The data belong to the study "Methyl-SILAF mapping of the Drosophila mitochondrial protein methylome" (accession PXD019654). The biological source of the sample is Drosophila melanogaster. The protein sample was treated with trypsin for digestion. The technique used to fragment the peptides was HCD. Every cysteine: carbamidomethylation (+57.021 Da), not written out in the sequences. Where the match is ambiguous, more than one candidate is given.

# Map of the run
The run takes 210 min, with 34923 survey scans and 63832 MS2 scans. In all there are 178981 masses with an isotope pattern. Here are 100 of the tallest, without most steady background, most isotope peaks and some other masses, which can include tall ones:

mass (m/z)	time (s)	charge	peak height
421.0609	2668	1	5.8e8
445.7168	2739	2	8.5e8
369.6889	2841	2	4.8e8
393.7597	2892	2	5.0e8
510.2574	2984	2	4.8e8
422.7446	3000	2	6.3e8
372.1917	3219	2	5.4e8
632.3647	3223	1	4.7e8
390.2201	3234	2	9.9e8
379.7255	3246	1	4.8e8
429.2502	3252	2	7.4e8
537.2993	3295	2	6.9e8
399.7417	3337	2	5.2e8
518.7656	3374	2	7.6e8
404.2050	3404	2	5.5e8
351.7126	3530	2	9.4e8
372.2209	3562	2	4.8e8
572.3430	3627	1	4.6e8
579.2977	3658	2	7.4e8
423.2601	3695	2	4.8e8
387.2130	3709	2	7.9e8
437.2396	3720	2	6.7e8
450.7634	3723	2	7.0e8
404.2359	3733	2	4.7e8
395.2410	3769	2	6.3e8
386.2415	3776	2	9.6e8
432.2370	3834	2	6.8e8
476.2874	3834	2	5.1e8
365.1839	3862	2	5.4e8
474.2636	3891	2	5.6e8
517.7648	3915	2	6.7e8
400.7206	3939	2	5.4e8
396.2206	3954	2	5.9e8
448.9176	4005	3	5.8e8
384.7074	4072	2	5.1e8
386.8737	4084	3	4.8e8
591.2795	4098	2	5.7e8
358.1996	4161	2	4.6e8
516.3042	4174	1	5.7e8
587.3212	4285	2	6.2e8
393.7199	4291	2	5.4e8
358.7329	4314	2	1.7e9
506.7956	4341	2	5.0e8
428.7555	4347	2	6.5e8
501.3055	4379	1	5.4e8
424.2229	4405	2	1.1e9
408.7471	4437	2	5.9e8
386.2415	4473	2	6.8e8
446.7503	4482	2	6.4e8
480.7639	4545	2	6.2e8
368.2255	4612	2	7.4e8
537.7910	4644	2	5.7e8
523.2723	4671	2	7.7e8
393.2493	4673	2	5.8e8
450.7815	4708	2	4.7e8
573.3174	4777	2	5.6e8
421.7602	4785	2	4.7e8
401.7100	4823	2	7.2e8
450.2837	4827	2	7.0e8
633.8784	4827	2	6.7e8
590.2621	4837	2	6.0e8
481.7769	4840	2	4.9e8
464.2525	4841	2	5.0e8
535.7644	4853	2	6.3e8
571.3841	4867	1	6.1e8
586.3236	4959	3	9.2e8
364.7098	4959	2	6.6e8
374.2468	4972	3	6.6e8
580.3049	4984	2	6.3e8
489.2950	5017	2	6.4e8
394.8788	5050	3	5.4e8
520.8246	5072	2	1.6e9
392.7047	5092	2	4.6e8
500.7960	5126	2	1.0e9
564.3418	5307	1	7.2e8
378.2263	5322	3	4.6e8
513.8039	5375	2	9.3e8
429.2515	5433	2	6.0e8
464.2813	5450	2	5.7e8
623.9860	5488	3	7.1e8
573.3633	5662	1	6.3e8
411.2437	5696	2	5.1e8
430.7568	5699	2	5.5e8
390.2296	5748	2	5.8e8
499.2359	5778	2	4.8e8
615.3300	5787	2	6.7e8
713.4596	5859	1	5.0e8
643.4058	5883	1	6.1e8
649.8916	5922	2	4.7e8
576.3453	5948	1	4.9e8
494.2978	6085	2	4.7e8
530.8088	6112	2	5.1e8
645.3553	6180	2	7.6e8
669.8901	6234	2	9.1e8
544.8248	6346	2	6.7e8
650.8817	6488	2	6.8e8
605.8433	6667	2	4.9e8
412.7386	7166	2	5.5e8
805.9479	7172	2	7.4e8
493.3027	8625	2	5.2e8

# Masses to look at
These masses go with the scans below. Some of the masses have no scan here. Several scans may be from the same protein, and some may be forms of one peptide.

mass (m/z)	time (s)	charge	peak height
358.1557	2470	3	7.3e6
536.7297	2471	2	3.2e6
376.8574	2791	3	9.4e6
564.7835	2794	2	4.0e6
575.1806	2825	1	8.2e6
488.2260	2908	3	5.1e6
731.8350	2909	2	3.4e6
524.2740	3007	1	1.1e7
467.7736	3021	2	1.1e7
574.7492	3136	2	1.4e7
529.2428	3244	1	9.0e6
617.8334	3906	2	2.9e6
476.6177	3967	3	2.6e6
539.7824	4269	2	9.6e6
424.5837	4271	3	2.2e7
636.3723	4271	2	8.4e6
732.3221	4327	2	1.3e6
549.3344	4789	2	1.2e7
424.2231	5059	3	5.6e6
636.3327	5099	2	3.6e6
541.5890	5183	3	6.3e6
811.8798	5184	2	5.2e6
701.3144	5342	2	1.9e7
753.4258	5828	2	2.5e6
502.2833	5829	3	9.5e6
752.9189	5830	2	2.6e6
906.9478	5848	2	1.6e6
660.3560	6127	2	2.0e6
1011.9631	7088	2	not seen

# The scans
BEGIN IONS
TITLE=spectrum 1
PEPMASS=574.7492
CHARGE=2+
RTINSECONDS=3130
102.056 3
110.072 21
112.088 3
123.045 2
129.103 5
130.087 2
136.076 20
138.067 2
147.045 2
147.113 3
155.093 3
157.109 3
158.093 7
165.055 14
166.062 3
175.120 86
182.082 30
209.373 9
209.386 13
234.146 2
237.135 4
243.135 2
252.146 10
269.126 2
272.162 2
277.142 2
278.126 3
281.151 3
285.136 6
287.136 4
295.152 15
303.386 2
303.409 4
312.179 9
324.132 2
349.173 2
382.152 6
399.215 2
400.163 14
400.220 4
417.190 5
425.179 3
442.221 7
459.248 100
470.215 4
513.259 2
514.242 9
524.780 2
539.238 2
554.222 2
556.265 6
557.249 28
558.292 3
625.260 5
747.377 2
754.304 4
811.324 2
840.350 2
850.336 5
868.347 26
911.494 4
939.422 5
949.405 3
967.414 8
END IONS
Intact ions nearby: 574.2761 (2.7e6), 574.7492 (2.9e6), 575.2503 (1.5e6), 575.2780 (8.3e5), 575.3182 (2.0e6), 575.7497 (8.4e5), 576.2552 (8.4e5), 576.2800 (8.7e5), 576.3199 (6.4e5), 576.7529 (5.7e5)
Proposed sequence: GEHTEAEGGVY
Posterior probability: 99%
Alternatives: none found
What each peak is:
102.056  Imm-E
110.072  Imm-H
136.076  Imm-Y
182.082  y_1
281.151  y_2
324.132  b_3
425.179  b_4
554.222  b_5
625.260  b_6
754.304  b_7
811.324  b_8
840.350  a_9
850.336  b_9-H2O
868.347  b_9
939.422  a_10
949.405  b_10-H2O
967.414  b_10

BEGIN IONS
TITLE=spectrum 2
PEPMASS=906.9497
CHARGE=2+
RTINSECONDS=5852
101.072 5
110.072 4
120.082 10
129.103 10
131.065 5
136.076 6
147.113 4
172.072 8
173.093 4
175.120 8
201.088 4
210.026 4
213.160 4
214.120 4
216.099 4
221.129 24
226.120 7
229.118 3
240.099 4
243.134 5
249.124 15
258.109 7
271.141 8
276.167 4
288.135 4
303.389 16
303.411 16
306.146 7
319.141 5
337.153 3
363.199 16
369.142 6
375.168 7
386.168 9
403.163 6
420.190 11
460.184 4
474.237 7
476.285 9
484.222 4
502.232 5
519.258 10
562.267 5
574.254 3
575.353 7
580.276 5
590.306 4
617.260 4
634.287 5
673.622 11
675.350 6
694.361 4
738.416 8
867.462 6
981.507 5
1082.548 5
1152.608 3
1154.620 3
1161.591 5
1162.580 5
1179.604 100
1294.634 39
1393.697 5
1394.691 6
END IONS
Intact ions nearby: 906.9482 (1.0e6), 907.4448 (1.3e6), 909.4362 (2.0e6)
Proposed sequence: TFGNVDPTNEYVISTR
Posterior probability: 99%
Alternatives: none found
What each peak is:
120.082  Imm-F
136.076  Imm-Y
172.072  internal GN
175.120  y_1
213.160  internal VI
214.120  internal NV
216.099  internal TN
221.129  a_2
249.124  b_2
271.141  internal GNV
276.167  y_2
288.135  b_3-H2O
306.146  b_3
319.141  internal FGN
363.199  y_3
386.168  internal GNVD
403.163  b_4-NH3
420.190  b_4
476.285  y_4
502.232  b_5-NH3
519.258  b_5
575.353  y_5
590.306  y_10++
617.260  b_6-NH3
634.287  b_6
738.416  y_6
867.462  y_7
981.507  y_8
1082.548  y_9
1161.591  y_10-H2O
1162.580  y_10-NH3
1179.604  y_10
1294.634  y_11
1393.697  y_12
1394.691  y_12 iso1

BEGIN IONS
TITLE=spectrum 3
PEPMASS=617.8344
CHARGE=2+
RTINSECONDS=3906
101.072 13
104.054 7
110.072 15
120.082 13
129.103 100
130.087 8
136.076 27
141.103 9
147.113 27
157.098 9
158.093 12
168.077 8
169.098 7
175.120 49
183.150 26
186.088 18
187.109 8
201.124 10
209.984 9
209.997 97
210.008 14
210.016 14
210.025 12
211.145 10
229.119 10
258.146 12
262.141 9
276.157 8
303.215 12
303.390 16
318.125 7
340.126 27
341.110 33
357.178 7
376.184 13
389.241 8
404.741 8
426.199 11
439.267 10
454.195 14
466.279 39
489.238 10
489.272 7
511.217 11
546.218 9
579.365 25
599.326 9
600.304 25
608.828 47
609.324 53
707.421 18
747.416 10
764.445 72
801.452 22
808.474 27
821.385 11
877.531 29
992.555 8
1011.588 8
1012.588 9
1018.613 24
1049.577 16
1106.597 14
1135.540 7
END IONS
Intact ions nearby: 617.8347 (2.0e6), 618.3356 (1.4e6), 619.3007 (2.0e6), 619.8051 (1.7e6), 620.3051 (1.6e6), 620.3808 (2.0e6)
Proposed sequence: QGGDLGQIYKR
Posterior probability: 99%
Alternatives: none found
What each peak is:
101.072  a_1
136.076  Imm-Y
158.093  a_2
168.077  b_2-H2O
175.120  y_1
186.088  b_2
201.124  internal DL-CO
229.119  internal DL
303.215  y_2
340.126  b_4-H2O
341.110  b_4-NH3
439.267  y_7++
454.195  b_5-NH3
466.279  y_3
511.217  b_6-NH3
579.365  y_4
608.828  parent-H2O++
609.324  parent-NH3++
707.421  y_5
747.416  y_6-NH3
764.445  y_6
877.531  y_7
992.555  y_8
1049.577  y_9
1106.597  y_10

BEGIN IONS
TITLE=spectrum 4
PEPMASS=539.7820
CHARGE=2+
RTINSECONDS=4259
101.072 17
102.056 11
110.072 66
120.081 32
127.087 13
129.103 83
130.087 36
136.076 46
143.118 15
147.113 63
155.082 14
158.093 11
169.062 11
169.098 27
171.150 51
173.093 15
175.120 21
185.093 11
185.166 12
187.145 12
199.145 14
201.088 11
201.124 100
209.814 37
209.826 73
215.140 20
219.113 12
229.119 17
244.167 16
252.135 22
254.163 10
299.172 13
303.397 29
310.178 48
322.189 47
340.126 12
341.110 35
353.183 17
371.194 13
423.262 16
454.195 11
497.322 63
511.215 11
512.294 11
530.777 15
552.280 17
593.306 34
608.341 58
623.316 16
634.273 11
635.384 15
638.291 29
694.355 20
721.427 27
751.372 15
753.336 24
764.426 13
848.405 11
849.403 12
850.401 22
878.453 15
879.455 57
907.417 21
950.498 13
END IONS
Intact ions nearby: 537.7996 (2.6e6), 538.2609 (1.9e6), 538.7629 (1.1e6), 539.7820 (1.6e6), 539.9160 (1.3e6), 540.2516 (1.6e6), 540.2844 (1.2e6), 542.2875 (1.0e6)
Relative to scan 3, the neutral mass is about 156.10 Da lighter. Moved by the same mass: scan 3's y_2 to 147.113 (y_1 here), y_3 to 310.178 (y_2 here), y_4 to 423.262 (y_3 here), y_6 to 608.341 (y_5 here), y_7 to 721.427 (y_6 here).
Proposed sequence: QGGDLGQIYK
Posterior probability: 99%
Alternatives: none found
What each peak is:
101.072  a_1
129.103  y_1-H2O
130.087  y_1-NH3
136.076  Imm-Y
147.113  y_1
158.093  a_2
169.062  b_2-NH3
299.172  internal LGQ
310.178  y_2
340.126  b_4-H2O
341.110  b_4-NH3
423.262  y_3
454.195  b_5-NH3
511.215  b_6-NH3
530.777  parent-H2O++
608.341  y_5
638.291  b_7-H2O
721.427  y_6
751.372  b_8-H2O
950.498  y_9

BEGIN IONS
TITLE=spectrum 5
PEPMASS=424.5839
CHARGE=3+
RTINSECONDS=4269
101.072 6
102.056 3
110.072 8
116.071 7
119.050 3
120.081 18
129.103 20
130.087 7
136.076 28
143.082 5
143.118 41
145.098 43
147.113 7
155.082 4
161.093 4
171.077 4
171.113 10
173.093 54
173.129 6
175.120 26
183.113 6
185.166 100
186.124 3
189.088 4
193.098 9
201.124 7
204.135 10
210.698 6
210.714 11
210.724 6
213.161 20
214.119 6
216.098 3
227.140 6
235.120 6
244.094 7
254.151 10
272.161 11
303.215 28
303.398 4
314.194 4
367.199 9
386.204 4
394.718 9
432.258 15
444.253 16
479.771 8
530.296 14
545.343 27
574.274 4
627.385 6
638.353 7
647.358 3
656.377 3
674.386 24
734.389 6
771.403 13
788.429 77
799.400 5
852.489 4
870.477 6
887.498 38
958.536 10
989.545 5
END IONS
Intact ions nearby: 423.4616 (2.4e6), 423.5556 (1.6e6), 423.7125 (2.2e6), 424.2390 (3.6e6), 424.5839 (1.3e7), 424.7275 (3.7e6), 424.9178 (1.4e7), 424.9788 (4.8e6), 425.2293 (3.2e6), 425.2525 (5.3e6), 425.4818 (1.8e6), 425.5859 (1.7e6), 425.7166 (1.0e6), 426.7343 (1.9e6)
Proposed sequence: LVTAVNEIEKR
Posterior probability: 99%
Alternatives: none found
What each peak is:
102.056  Imm-E
143.118  internal AV-CO
145.098  internal TA-CO
155.082  internal TA-H2O
171.113  internal AV
173.093  internal TA
173.129  internal VT-CO
175.120  y_1
183.113  internal VT-H2O
185.166  a_2
186.124  internal VN-CO
201.124  internal VT
213.161  b_2
214.119  internal VN
216.098  internal NE-CO
244.094  internal NE
254.151  internal VTA-H2O
272.161  internal VTA
303.215  y_2
386.204  y_6-NH3++
394.718  y_6++
432.258  y_3
444.253  y_7++
479.771  y_8++
530.296  y_9++
545.343  y_4
656.377  y_5-H2O
674.386  y_5
771.403  y_6-NH3
788.429  y_6
870.477  y_7-NH3
887.498  y_7
958.536  y_8

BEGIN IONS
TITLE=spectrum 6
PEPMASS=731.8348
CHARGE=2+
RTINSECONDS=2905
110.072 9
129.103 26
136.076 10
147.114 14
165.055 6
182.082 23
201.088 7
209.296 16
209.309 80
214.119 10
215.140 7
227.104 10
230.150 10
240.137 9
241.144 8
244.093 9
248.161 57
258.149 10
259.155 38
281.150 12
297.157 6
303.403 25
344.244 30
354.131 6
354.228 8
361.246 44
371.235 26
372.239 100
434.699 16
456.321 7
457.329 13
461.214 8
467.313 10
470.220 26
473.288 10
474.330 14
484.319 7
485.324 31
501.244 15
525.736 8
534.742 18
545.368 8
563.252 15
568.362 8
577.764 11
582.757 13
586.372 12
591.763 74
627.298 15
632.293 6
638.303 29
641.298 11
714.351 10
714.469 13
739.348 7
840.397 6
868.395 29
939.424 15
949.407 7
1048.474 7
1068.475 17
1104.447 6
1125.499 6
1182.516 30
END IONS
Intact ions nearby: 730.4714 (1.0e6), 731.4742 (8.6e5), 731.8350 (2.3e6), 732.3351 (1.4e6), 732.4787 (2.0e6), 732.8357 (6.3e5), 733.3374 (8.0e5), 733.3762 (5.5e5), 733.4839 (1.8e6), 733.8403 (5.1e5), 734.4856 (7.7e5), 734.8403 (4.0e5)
Compared with scan 1, the neutral mass is about 314.17 Da heavier. Recurring here: that scan's y_1 and y_2. Shifted by that mass: that scan's b_3 to 638.303 (b_6 here), b_4 to 739.348 (b_7 here), b_5 to 868.395 (b_8 here), b_6 to 939.424 (b_9 here), b_7 to 1068.475 (b_10 here).
Proposed sequence: GTRGEHTEAEGGVY
Posterior probability: 99%
Alternatives: none found
What each peak is:
110.072  Imm-H
136.076  Imm-Y
182.082  y_1
214.119  internal GGV
244.093  internal EGG
281.150  y_2
434.699  b_8++
461.214  b_9-H2O++
470.220  b_9++
501.244  b_5
525.736  b_10-H2O++
534.742  b_10++
563.252  b_11++
582.757  b_12-H2O++
591.763  b_12++
632.293  b_13-H2O++
638.303  b_6
641.298  b_13++
739.348  b_7
840.397  a_8
868.395  b_8
939.424  b_9
1068.475  b_10
1125.499  b_11
1182.516  b_12

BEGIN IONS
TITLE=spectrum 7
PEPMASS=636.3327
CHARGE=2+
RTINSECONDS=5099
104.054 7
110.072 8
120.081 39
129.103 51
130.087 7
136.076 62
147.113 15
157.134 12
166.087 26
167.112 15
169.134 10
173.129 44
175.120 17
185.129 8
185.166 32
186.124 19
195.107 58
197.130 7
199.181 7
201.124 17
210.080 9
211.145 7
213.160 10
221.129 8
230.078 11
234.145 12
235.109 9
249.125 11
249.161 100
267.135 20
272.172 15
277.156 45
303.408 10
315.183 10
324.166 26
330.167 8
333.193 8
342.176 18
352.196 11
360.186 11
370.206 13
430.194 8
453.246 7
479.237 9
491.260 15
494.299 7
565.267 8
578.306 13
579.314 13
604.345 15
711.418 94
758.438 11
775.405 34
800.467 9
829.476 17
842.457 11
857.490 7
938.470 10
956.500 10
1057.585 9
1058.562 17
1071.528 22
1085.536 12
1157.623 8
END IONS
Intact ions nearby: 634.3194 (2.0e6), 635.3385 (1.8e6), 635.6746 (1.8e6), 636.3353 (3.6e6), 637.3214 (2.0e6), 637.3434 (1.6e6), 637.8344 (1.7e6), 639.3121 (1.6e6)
Proposed sequence: GKFYPLTGMEK as its M+1 isotope
Posterior probability: 85%
Alternatives: none found
What each peak is:
104.054  Imm-M
120.081  Imm-F
129.103  y_1-H2O
130.087  y_1-NH3
136.076  Imm-Y
147.113  y_1
186.124  b_2
315.183  b_3-H2O
333.193  b_3
565.267  y_5
775.405  y_7
938.470  y_8
1085.536  y_9

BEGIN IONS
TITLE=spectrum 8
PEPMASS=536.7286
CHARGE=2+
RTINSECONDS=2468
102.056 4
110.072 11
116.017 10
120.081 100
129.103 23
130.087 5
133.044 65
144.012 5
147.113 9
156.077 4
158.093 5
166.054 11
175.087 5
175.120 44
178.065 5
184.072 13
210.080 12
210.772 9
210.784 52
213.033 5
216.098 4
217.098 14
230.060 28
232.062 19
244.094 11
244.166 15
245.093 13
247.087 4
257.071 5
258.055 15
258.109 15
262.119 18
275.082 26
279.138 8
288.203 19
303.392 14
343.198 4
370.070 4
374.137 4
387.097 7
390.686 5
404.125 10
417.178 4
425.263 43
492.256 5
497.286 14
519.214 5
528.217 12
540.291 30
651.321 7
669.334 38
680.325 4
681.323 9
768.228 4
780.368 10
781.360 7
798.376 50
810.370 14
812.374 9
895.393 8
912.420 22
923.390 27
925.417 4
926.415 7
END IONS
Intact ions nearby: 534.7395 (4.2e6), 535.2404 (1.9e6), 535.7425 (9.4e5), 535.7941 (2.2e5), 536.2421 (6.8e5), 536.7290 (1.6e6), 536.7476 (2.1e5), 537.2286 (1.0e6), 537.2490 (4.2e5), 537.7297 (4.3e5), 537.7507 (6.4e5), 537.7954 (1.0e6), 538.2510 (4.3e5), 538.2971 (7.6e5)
Proposed sequence: CNEEDHLR
Posterior probability: 99%
Alternatives: none found
What each peak is:
102.056  Imm-E
110.072  Imm-H
133.044  a_1
158.093  y_1-NH3
175.120  y_1
216.098  internal NE-CO
244.094  internal NE
247.087  a_2
257.071  b_2-H2O
258.055  b_2-NH3
275.082  b_2
288.203  y_2
387.097  b_3-NH3
390.686  y_6-H2O++
404.125  b_3
425.263  y_3
528.217  parent-NH3++
540.291  y_4
651.321  y_5-H2O
669.334  y_5
768.228  b_6-NH3
780.368  y_6-H2O
798.376  y_6
895.393  y_7-NH3
912.420  y_7

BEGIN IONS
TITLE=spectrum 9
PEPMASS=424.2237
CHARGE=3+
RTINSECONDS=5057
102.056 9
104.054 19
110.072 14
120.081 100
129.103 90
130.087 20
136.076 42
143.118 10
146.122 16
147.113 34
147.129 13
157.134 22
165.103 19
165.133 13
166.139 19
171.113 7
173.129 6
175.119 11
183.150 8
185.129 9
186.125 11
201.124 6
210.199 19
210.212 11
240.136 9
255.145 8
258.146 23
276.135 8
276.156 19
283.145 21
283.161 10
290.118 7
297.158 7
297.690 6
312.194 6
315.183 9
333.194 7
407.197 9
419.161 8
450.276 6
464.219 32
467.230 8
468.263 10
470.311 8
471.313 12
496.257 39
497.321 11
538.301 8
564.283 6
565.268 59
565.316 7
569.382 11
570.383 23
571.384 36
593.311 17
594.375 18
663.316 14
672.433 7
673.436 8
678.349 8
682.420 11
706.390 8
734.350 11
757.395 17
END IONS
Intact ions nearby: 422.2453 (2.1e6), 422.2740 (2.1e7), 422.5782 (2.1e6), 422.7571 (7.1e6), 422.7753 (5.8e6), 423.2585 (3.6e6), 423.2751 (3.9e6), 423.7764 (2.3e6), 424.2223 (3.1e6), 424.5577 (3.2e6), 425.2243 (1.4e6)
Proposed sequence: GKFYPLTGMEK
Posterior probability: 99%
Alternatives: none found
What each peak is:
102.056  Imm-E
104.054  Imm-M
120.081  Imm-F
129.103  y_1-H2O
130.087  y_1-NH3
136.076  Imm-Y
147.113  y_1
186.125  b_2
258.146  y_2-H2O
276.156  y_2
290.118  internal TGM
297.158  b_5++
312.194  internal PLT
315.183  b_3-H2O
333.194  b_3
407.197  y_3
419.161  internal TGME
464.219  y_4
468.263  a_4
496.257  b_4
565.268  y_5
565.316  a_5
593.311  b_5
678.349  y_6
706.390  b_6
757.395  y_7-H2O

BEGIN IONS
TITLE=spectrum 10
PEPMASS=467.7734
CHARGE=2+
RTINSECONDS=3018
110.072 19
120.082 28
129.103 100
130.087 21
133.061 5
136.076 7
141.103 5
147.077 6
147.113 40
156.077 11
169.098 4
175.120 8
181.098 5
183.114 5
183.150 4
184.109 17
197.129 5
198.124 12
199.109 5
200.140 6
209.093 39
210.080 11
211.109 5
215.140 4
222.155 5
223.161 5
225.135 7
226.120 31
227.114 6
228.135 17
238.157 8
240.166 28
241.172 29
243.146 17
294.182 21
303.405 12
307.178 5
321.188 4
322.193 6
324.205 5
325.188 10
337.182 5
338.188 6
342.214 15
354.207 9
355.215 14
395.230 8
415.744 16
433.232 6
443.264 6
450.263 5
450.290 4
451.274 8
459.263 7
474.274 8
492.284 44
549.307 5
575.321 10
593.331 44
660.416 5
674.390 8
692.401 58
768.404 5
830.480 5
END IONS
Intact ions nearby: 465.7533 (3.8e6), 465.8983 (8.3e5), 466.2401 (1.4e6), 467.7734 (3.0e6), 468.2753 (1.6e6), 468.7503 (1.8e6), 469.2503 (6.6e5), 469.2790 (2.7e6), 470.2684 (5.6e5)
Proposed sequence: NKVTPTFK
Posterior probability: 99%
Alternatives: none found
What each peak is:
120.082  Imm-F
129.103  y_1-H2O
130.087  y_1-NH3
147.113  y_1
181.098  internal TP-H2O
199.109  internal TP
225.135  b_2-H2O
226.120  b_2-NH3
243.146  b_2
294.182  y_2
321.188  b_6++
324.205  b_3-H2O
325.188  b_3-NH3
338.188  y_6-NH3++
342.214  b_3
395.230  y_3
443.264  b_4
459.263  parent-NH3++
474.274  y_4-H2O
492.284  y_4
575.321  y_5-H2O
593.331  y_5
674.390  y_6-H2O
692.401  y_6

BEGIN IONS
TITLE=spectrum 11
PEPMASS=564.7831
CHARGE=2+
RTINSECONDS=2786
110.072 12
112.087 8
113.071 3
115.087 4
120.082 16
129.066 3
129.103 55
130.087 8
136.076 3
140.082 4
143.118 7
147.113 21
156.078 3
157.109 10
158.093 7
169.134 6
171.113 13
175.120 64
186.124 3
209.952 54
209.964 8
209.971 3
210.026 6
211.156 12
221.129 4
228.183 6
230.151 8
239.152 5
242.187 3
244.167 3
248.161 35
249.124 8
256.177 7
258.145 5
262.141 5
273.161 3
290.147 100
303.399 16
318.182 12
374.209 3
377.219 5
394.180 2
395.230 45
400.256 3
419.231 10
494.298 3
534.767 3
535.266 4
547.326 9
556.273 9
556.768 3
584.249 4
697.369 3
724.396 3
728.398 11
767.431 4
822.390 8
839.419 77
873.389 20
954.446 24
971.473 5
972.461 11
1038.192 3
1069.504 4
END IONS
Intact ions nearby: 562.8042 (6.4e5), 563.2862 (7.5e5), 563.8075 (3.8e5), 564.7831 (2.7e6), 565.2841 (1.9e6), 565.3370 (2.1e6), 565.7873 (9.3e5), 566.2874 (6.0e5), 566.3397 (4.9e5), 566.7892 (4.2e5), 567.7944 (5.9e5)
Proposed sequence: RVPFSHDDR
Posterior probability: 98%
Alternatives: none found
What each peak is:
110.072  Imm-H
112.087  Imm-R-NH3
120.082  Imm-F
157.109  y_1-H2O
158.093  y_1-NH3
175.120  y_1
228.183  a_2
239.152  b_2-NH3
256.177  b_2
290.147  y_2
556.273  parent-NH3++
584.249  internal PFSHD
724.396  b_6
822.390  b_7-NH3
839.419  b_7
873.389  y_7
954.446  b_8
972.461  y_8

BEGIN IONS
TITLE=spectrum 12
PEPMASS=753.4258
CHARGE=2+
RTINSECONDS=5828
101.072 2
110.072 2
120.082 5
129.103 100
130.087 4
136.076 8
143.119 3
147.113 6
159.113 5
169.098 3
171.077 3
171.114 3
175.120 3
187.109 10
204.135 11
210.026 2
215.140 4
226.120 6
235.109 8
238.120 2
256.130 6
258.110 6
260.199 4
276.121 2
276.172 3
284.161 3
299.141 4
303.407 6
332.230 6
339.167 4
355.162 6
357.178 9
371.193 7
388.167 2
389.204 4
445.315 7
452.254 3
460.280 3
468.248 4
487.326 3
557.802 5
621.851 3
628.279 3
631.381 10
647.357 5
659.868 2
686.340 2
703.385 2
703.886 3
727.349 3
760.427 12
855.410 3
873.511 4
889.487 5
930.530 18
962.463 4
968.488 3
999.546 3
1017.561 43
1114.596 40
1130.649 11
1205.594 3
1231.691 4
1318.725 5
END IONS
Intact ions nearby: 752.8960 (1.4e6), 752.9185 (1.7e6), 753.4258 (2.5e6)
Proposed sequence: VSSTLSGLEGELKGK as its M+1 isotope
Posterior probability: 90%
Alternatives: none found
What each peak is:
129.103  y_1-H2O
130.087  y_1-NH3
147.113  y_1
159.113  a_2
169.098  b_2-H2O
187.109  b_2
204.135  y_2
256.130  b_3-H2O
258.110  internal SST-H2O
276.121  internal SST
332.230  y_3
357.178  b_4-H2O
389.204  internal SSTL
445.315  y_4
631.381  y_6
659.868  y_13++
703.385  y_14++
703.886  y_14++ iso1
760.427  y_7
873.511  y_8
930.530  y_9
999.546  y_10-H2O
1017.561  y_10
1130.649  y_11
1231.691  y_12
1318.725  y_13

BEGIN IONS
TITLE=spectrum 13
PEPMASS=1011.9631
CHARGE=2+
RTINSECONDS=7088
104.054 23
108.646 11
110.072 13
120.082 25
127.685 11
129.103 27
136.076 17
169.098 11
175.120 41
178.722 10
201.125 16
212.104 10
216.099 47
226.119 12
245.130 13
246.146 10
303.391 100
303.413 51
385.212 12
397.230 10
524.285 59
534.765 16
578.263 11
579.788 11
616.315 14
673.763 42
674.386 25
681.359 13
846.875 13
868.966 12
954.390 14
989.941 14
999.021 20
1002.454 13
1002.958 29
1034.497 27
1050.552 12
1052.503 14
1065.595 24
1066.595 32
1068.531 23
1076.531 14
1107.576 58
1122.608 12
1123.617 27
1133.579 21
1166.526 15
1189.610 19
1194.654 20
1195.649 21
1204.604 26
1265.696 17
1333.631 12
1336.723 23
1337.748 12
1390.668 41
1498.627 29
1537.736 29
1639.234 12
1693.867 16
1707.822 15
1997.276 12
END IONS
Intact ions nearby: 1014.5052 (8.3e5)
Proposed sequence: LSETCFTDCIRDFTTR as its M+1 isotope
Posterior probability: 80%
Alternatives: none found
What each peak is:
120.082  Imm-F
175.120  y_1
201.125  b_2
524.285  y_4
534.765  y_8++
846.875  y_13++
954.390  b_8
1002.454  parent-H2O++
1002.958  parent-NH3++
1068.531  y_8
1166.526  y_9-NH3
1498.627  b_12

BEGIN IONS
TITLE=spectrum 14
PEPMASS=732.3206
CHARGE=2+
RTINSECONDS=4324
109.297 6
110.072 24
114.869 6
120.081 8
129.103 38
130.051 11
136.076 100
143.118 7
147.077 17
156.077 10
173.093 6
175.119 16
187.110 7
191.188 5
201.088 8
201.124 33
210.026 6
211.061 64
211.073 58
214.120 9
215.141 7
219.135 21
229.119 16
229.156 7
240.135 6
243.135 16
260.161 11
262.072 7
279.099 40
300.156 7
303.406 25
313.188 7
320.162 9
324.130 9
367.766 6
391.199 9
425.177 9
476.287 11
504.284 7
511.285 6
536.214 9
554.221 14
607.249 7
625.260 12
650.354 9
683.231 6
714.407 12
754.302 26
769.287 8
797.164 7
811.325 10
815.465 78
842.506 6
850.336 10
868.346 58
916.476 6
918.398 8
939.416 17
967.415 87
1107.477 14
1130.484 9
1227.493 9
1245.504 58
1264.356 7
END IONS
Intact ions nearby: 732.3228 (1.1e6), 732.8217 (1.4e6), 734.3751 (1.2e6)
Compared with scan 1, the neutral mass is about 315.14 Da heavier. Recurring here: scan 1's b_3, b_4, b_5, b_6, b_7, b_8, b_9 and b_10.
Proposed sequence: GEHTEAEGGVYDIS
Posterior probability: 99%
Alternatives: none found
What each peak is:
110.072  Imm-H
136.076  Imm-Y
173.093  internal EA-CO
201.088  internal EA
201.124  y_2-H2O
214.120  internal GGV
219.135  y_2
229.119  internal DI
279.099  internal YD
320.162  internal GVY
324.130  b_3
425.177  b_4
536.214  b_5-H2O
554.221  b_5
607.249  b_6-H2O
625.260  b_6
754.302  b_7
811.325  b_8
850.336  b_9-H2O
868.346  b_9
939.416  a_10
967.415  b_10
1130.484  b_11
1227.493  b_12-H2O
1245.504  b_12

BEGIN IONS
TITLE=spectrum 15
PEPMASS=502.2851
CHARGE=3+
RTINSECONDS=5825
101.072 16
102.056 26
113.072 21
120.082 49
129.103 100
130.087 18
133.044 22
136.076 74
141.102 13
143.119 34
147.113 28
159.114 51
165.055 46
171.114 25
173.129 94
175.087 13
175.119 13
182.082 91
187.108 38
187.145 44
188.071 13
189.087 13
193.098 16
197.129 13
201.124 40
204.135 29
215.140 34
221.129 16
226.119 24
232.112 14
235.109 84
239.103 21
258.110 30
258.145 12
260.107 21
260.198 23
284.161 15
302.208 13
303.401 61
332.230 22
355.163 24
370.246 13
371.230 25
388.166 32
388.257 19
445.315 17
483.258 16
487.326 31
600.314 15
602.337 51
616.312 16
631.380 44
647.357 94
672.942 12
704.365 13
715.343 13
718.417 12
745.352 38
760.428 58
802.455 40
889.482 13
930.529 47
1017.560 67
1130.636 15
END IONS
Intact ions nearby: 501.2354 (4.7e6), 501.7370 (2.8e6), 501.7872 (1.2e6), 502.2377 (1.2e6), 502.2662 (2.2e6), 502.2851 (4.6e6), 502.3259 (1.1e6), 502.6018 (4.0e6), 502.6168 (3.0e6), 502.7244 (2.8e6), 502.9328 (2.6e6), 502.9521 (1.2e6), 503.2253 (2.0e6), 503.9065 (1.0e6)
Proposed sequence: VSSTLSGLEGELKGK
Posterior probability: 90%
Alternatives: none found
What each peak is:
102.056  Imm-E
129.103  y_1-H2O
130.087  y_1-NH3
147.113  y_1
159.114  a_2
187.108  b_2
204.135  y_2
258.145  internal LSG
332.230  y_3
371.230  internal ELK
445.315  y_4
631.380  y_6
760.428  y_7
930.529  y_9
1017.560  y_10
1130.636  y_11

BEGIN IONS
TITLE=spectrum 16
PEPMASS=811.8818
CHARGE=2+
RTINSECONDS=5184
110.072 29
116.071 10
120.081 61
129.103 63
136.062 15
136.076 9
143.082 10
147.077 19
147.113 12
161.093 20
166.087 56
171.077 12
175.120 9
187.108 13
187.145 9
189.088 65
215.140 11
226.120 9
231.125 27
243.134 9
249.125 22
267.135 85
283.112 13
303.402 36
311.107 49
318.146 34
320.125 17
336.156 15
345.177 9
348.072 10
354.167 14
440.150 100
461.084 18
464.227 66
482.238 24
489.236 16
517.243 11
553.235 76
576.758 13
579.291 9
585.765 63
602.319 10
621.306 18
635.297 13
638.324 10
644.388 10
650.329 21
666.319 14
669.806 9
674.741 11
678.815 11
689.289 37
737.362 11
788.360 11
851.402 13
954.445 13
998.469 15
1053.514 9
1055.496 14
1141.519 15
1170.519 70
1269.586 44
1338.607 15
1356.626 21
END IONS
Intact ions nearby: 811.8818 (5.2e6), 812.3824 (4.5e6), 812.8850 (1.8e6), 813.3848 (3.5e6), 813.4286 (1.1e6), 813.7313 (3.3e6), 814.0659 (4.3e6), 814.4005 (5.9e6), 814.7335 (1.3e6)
Proposed sequence: TDKHPASNFGDVSTF
Posterior probability: 99%
Alternatives: none found
What each peak is:
110.072  Imm-H
120.081  Imm-F
166.087  y_1
187.108  internal VS
189.088  a_2
249.125  y_2-H2O
267.135  y_2
320.125  internal FGD
336.156  y_3-H2O
345.177  b_3
354.167  y_3
464.227  b_4-H2O
482.238  b_4
517.243  internal PASNF
576.758  b_11-H2O++
579.291  b_5
585.765  b_11++
635.297  b_12++
650.329  b_6
669.806  b_13-H2O++
678.815  b_13++
737.362  b_7
851.402  b_8
998.469  b_9
1055.496  b_10
1141.519  y_11
1170.519  b_11
1269.586  b_12
1338.607  b_13-H2O
1356.626  b_13

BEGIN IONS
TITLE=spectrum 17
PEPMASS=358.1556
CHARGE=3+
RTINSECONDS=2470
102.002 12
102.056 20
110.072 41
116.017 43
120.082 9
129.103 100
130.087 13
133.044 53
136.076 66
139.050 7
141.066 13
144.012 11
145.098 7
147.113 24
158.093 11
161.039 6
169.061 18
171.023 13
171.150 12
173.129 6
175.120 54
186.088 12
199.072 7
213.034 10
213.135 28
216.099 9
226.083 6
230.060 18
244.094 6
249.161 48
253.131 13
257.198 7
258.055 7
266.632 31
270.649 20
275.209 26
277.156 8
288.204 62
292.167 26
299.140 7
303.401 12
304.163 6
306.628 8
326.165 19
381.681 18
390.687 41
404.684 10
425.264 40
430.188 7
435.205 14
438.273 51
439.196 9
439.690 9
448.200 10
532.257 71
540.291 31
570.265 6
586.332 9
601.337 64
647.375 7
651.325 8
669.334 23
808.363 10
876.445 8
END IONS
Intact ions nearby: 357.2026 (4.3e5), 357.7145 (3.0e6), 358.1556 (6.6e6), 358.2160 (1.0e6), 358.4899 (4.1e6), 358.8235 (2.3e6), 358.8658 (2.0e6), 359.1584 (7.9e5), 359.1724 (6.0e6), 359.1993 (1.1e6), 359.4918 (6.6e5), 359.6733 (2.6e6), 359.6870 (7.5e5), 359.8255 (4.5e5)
The same neutral mass as scan 8, at another charge and at about the same time. The peaks in common include scan 8's y_1, y_2, y_3, y_4 and y_5.
Proposed sequence: CNEEDHLR
Posterior probability: 99%
Alternatives: none found
What each peak is:
102.056  Imm-E
110.072  Imm-H
133.044  a_1
158.093  y_1-NH3
175.120  y_1
213.135  y_3++
258.055  b_2-NH3
270.649  y_4++
288.204  y_2
326.165  y_5-H2O++
390.687  y_6-H2O++
425.264  y_3
448.200  y_7-NH3++
540.291  y_4
651.325  y_5-H2O
669.334  y_5

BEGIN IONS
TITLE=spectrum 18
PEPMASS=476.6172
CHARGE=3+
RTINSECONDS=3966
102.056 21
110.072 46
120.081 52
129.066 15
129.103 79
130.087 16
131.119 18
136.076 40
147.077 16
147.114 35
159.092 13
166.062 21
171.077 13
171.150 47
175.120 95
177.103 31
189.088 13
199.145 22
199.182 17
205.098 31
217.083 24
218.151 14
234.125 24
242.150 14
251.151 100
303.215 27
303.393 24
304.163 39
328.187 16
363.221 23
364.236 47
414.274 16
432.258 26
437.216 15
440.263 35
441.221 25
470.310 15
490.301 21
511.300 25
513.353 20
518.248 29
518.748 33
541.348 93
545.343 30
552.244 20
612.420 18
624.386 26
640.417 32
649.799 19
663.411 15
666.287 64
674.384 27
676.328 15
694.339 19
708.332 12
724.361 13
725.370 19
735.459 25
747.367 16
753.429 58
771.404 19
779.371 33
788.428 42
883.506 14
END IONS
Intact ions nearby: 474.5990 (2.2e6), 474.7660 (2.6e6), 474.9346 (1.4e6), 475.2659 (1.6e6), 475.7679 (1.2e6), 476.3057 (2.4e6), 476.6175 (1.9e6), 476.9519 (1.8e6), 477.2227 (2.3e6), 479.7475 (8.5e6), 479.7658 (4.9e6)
Relative to scan 5, the neutral mass is about 156.10 Da heavier. Recurring here: that scan's y_1, y_2, y_3, y_4, y_5 and y_6.
Proposed sequence: RLVTAVNEIEKR
Posterior probability: 99%
Alternatives: none found
What each peak is:
102.056  Imm-E
175.120  y_1
303.215  y_2
432.258  y_3
470.310  b_4
513.353  a_5
541.348  b_5
545.343  y_4
612.420  a_6
640.417  b_6
674.384  y_5
771.404  y_6-NH3
788.428  y_6
883.506  b_8

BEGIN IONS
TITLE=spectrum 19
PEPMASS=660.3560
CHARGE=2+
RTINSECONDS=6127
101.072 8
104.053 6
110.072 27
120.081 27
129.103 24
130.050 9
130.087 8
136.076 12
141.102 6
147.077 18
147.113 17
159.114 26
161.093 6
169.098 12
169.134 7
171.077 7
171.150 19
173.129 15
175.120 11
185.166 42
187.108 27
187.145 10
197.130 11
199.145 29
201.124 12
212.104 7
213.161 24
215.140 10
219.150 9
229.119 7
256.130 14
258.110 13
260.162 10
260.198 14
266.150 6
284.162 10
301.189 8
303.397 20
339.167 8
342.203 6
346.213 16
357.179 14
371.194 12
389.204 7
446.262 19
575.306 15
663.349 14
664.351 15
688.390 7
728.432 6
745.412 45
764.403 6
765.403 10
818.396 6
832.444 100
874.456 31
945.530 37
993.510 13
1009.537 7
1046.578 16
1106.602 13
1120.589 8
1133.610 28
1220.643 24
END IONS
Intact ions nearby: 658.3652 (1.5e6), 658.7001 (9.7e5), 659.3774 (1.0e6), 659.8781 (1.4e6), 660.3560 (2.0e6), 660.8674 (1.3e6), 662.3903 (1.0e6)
Proposed sequence: VSSTLSGLEGELK
Posterior probability: 99%
Alternatives: none found
What each peak is:
129.103  y_1-H2O
130.087  y_1-NH3
147.113  y_1
159.114  a_2
169.098  b_2-H2O
173.129  internal LS-CO
187.108  b_2
187.145  internal TL-CO
197.130  internal TL-H2O
201.124  internal LS
215.140  internal TL
256.130  b_3-H2O
260.198  y_2
357.179  b_4-H2O
389.204  internal SSTL
446.262  y_4
575.306  b_6
688.390  y_6
745.412  b_8
832.444  y_8
874.456  b_9
945.530  y_9
1046.578  y_10
1133.610  y_11
1220.643  y_12

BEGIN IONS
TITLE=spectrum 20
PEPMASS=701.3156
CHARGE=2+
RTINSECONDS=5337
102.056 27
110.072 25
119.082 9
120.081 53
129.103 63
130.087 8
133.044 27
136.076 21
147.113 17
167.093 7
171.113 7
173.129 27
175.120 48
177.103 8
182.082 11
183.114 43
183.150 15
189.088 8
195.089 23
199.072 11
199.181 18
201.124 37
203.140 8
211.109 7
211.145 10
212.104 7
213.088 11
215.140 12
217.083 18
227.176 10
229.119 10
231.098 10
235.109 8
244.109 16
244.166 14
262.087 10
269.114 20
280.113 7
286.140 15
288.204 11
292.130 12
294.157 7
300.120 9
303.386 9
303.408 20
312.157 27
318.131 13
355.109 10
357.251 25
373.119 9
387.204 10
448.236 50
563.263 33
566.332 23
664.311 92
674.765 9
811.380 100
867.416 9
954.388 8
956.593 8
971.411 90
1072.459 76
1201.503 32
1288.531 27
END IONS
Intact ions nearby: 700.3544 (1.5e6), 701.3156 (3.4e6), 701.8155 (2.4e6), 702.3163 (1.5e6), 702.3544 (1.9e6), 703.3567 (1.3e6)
Proposed sequence: LSETCFTDCIR
Posterior probability: 99%
Alternatives: none found
What each peak is:
102.056  Imm-E
120.081  Imm-F
133.044  Imm-C(cam)
173.129  a_2
175.120  y_1
183.114  b_2-H2O
189.088  internal SE-CO
199.072  internal SE-H2O
201.124  b_2
213.088  internal ET-H2O
217.083  internal SE
231.098  internal ET
262.087  internal TC
288.204  y_2
300.120  internal SET-H2O
312.157  b_3-H2O
318.131  internal SET
448.236  y_3
563.263  y_4
664.311  y_5
811.380  y_6
954.388  b_8
971.411  y_7
1072.459  y_8
1201.503  y_9
1288.531  y_10

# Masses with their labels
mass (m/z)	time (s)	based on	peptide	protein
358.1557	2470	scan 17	CNEEDHLR	Argk1
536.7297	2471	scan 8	CNEEDHLR	Argk1
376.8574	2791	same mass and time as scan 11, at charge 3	RVPFSHDDR	Argk1
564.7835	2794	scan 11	RVPFSHDDR	Argk1
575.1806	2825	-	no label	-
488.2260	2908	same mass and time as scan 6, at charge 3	GTRGEHTEAEGGVY	Argk1
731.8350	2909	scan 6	GTRGEHTEAEGGVY	Argk1
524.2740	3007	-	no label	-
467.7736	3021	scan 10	NKVTPTFK	Argk1
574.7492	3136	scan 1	GEHTEAEGGVY	Argk1
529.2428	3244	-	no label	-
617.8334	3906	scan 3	QGGDLGQIYKR	Argk1
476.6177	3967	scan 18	RLVTAVNEIEKR	Argk1
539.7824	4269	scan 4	QGGDLGQIYK	Argk1
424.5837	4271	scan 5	LVTAVNEIEKR	Argk1
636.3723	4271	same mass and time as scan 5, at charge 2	LVTAVNEIEKR	Argk1
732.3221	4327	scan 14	GEHTEAEGGVYDIS	Argk1
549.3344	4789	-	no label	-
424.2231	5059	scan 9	GKFYPLTGMEK	Argk1
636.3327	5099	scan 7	GKFYPLTGMEK as its M+1 isotope	Argk1
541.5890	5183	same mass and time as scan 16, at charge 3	TDKHPASNFGDVSTF	Argk1
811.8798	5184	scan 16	TDKHPASNFGDVSTF	Argk1
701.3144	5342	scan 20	LSETCFTDCIR	Tim9a
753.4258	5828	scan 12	VSSTLSGLEGELKGK as its M+1 isotope	Argk1
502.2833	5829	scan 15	VSSTLSGLEGELKGK	Argk1
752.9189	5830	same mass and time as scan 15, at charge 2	VSSTLSGLEGELKGK	Argk1
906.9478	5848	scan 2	TFGNVDPTNEYVISTR	Argk1
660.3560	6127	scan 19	VSSTLSGLEGELK	Argk1
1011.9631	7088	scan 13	LSETCFTDCIRDFTTR as its M+1 isotope (uncertain)	Tim9a, if the peptide is right

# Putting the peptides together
- Scans 1, 2, 3, 4, 5, 6, 7, 8, 9, 10, 11, 12, 14, 15, 16, 17, 18 and 19: 15 peptides of Arginine kinase 1 (Argk1, P48610). These scans cover residues 40-47, 96-124, 152-175, 222-229, 235-264 and 310-326 of its 356 residues.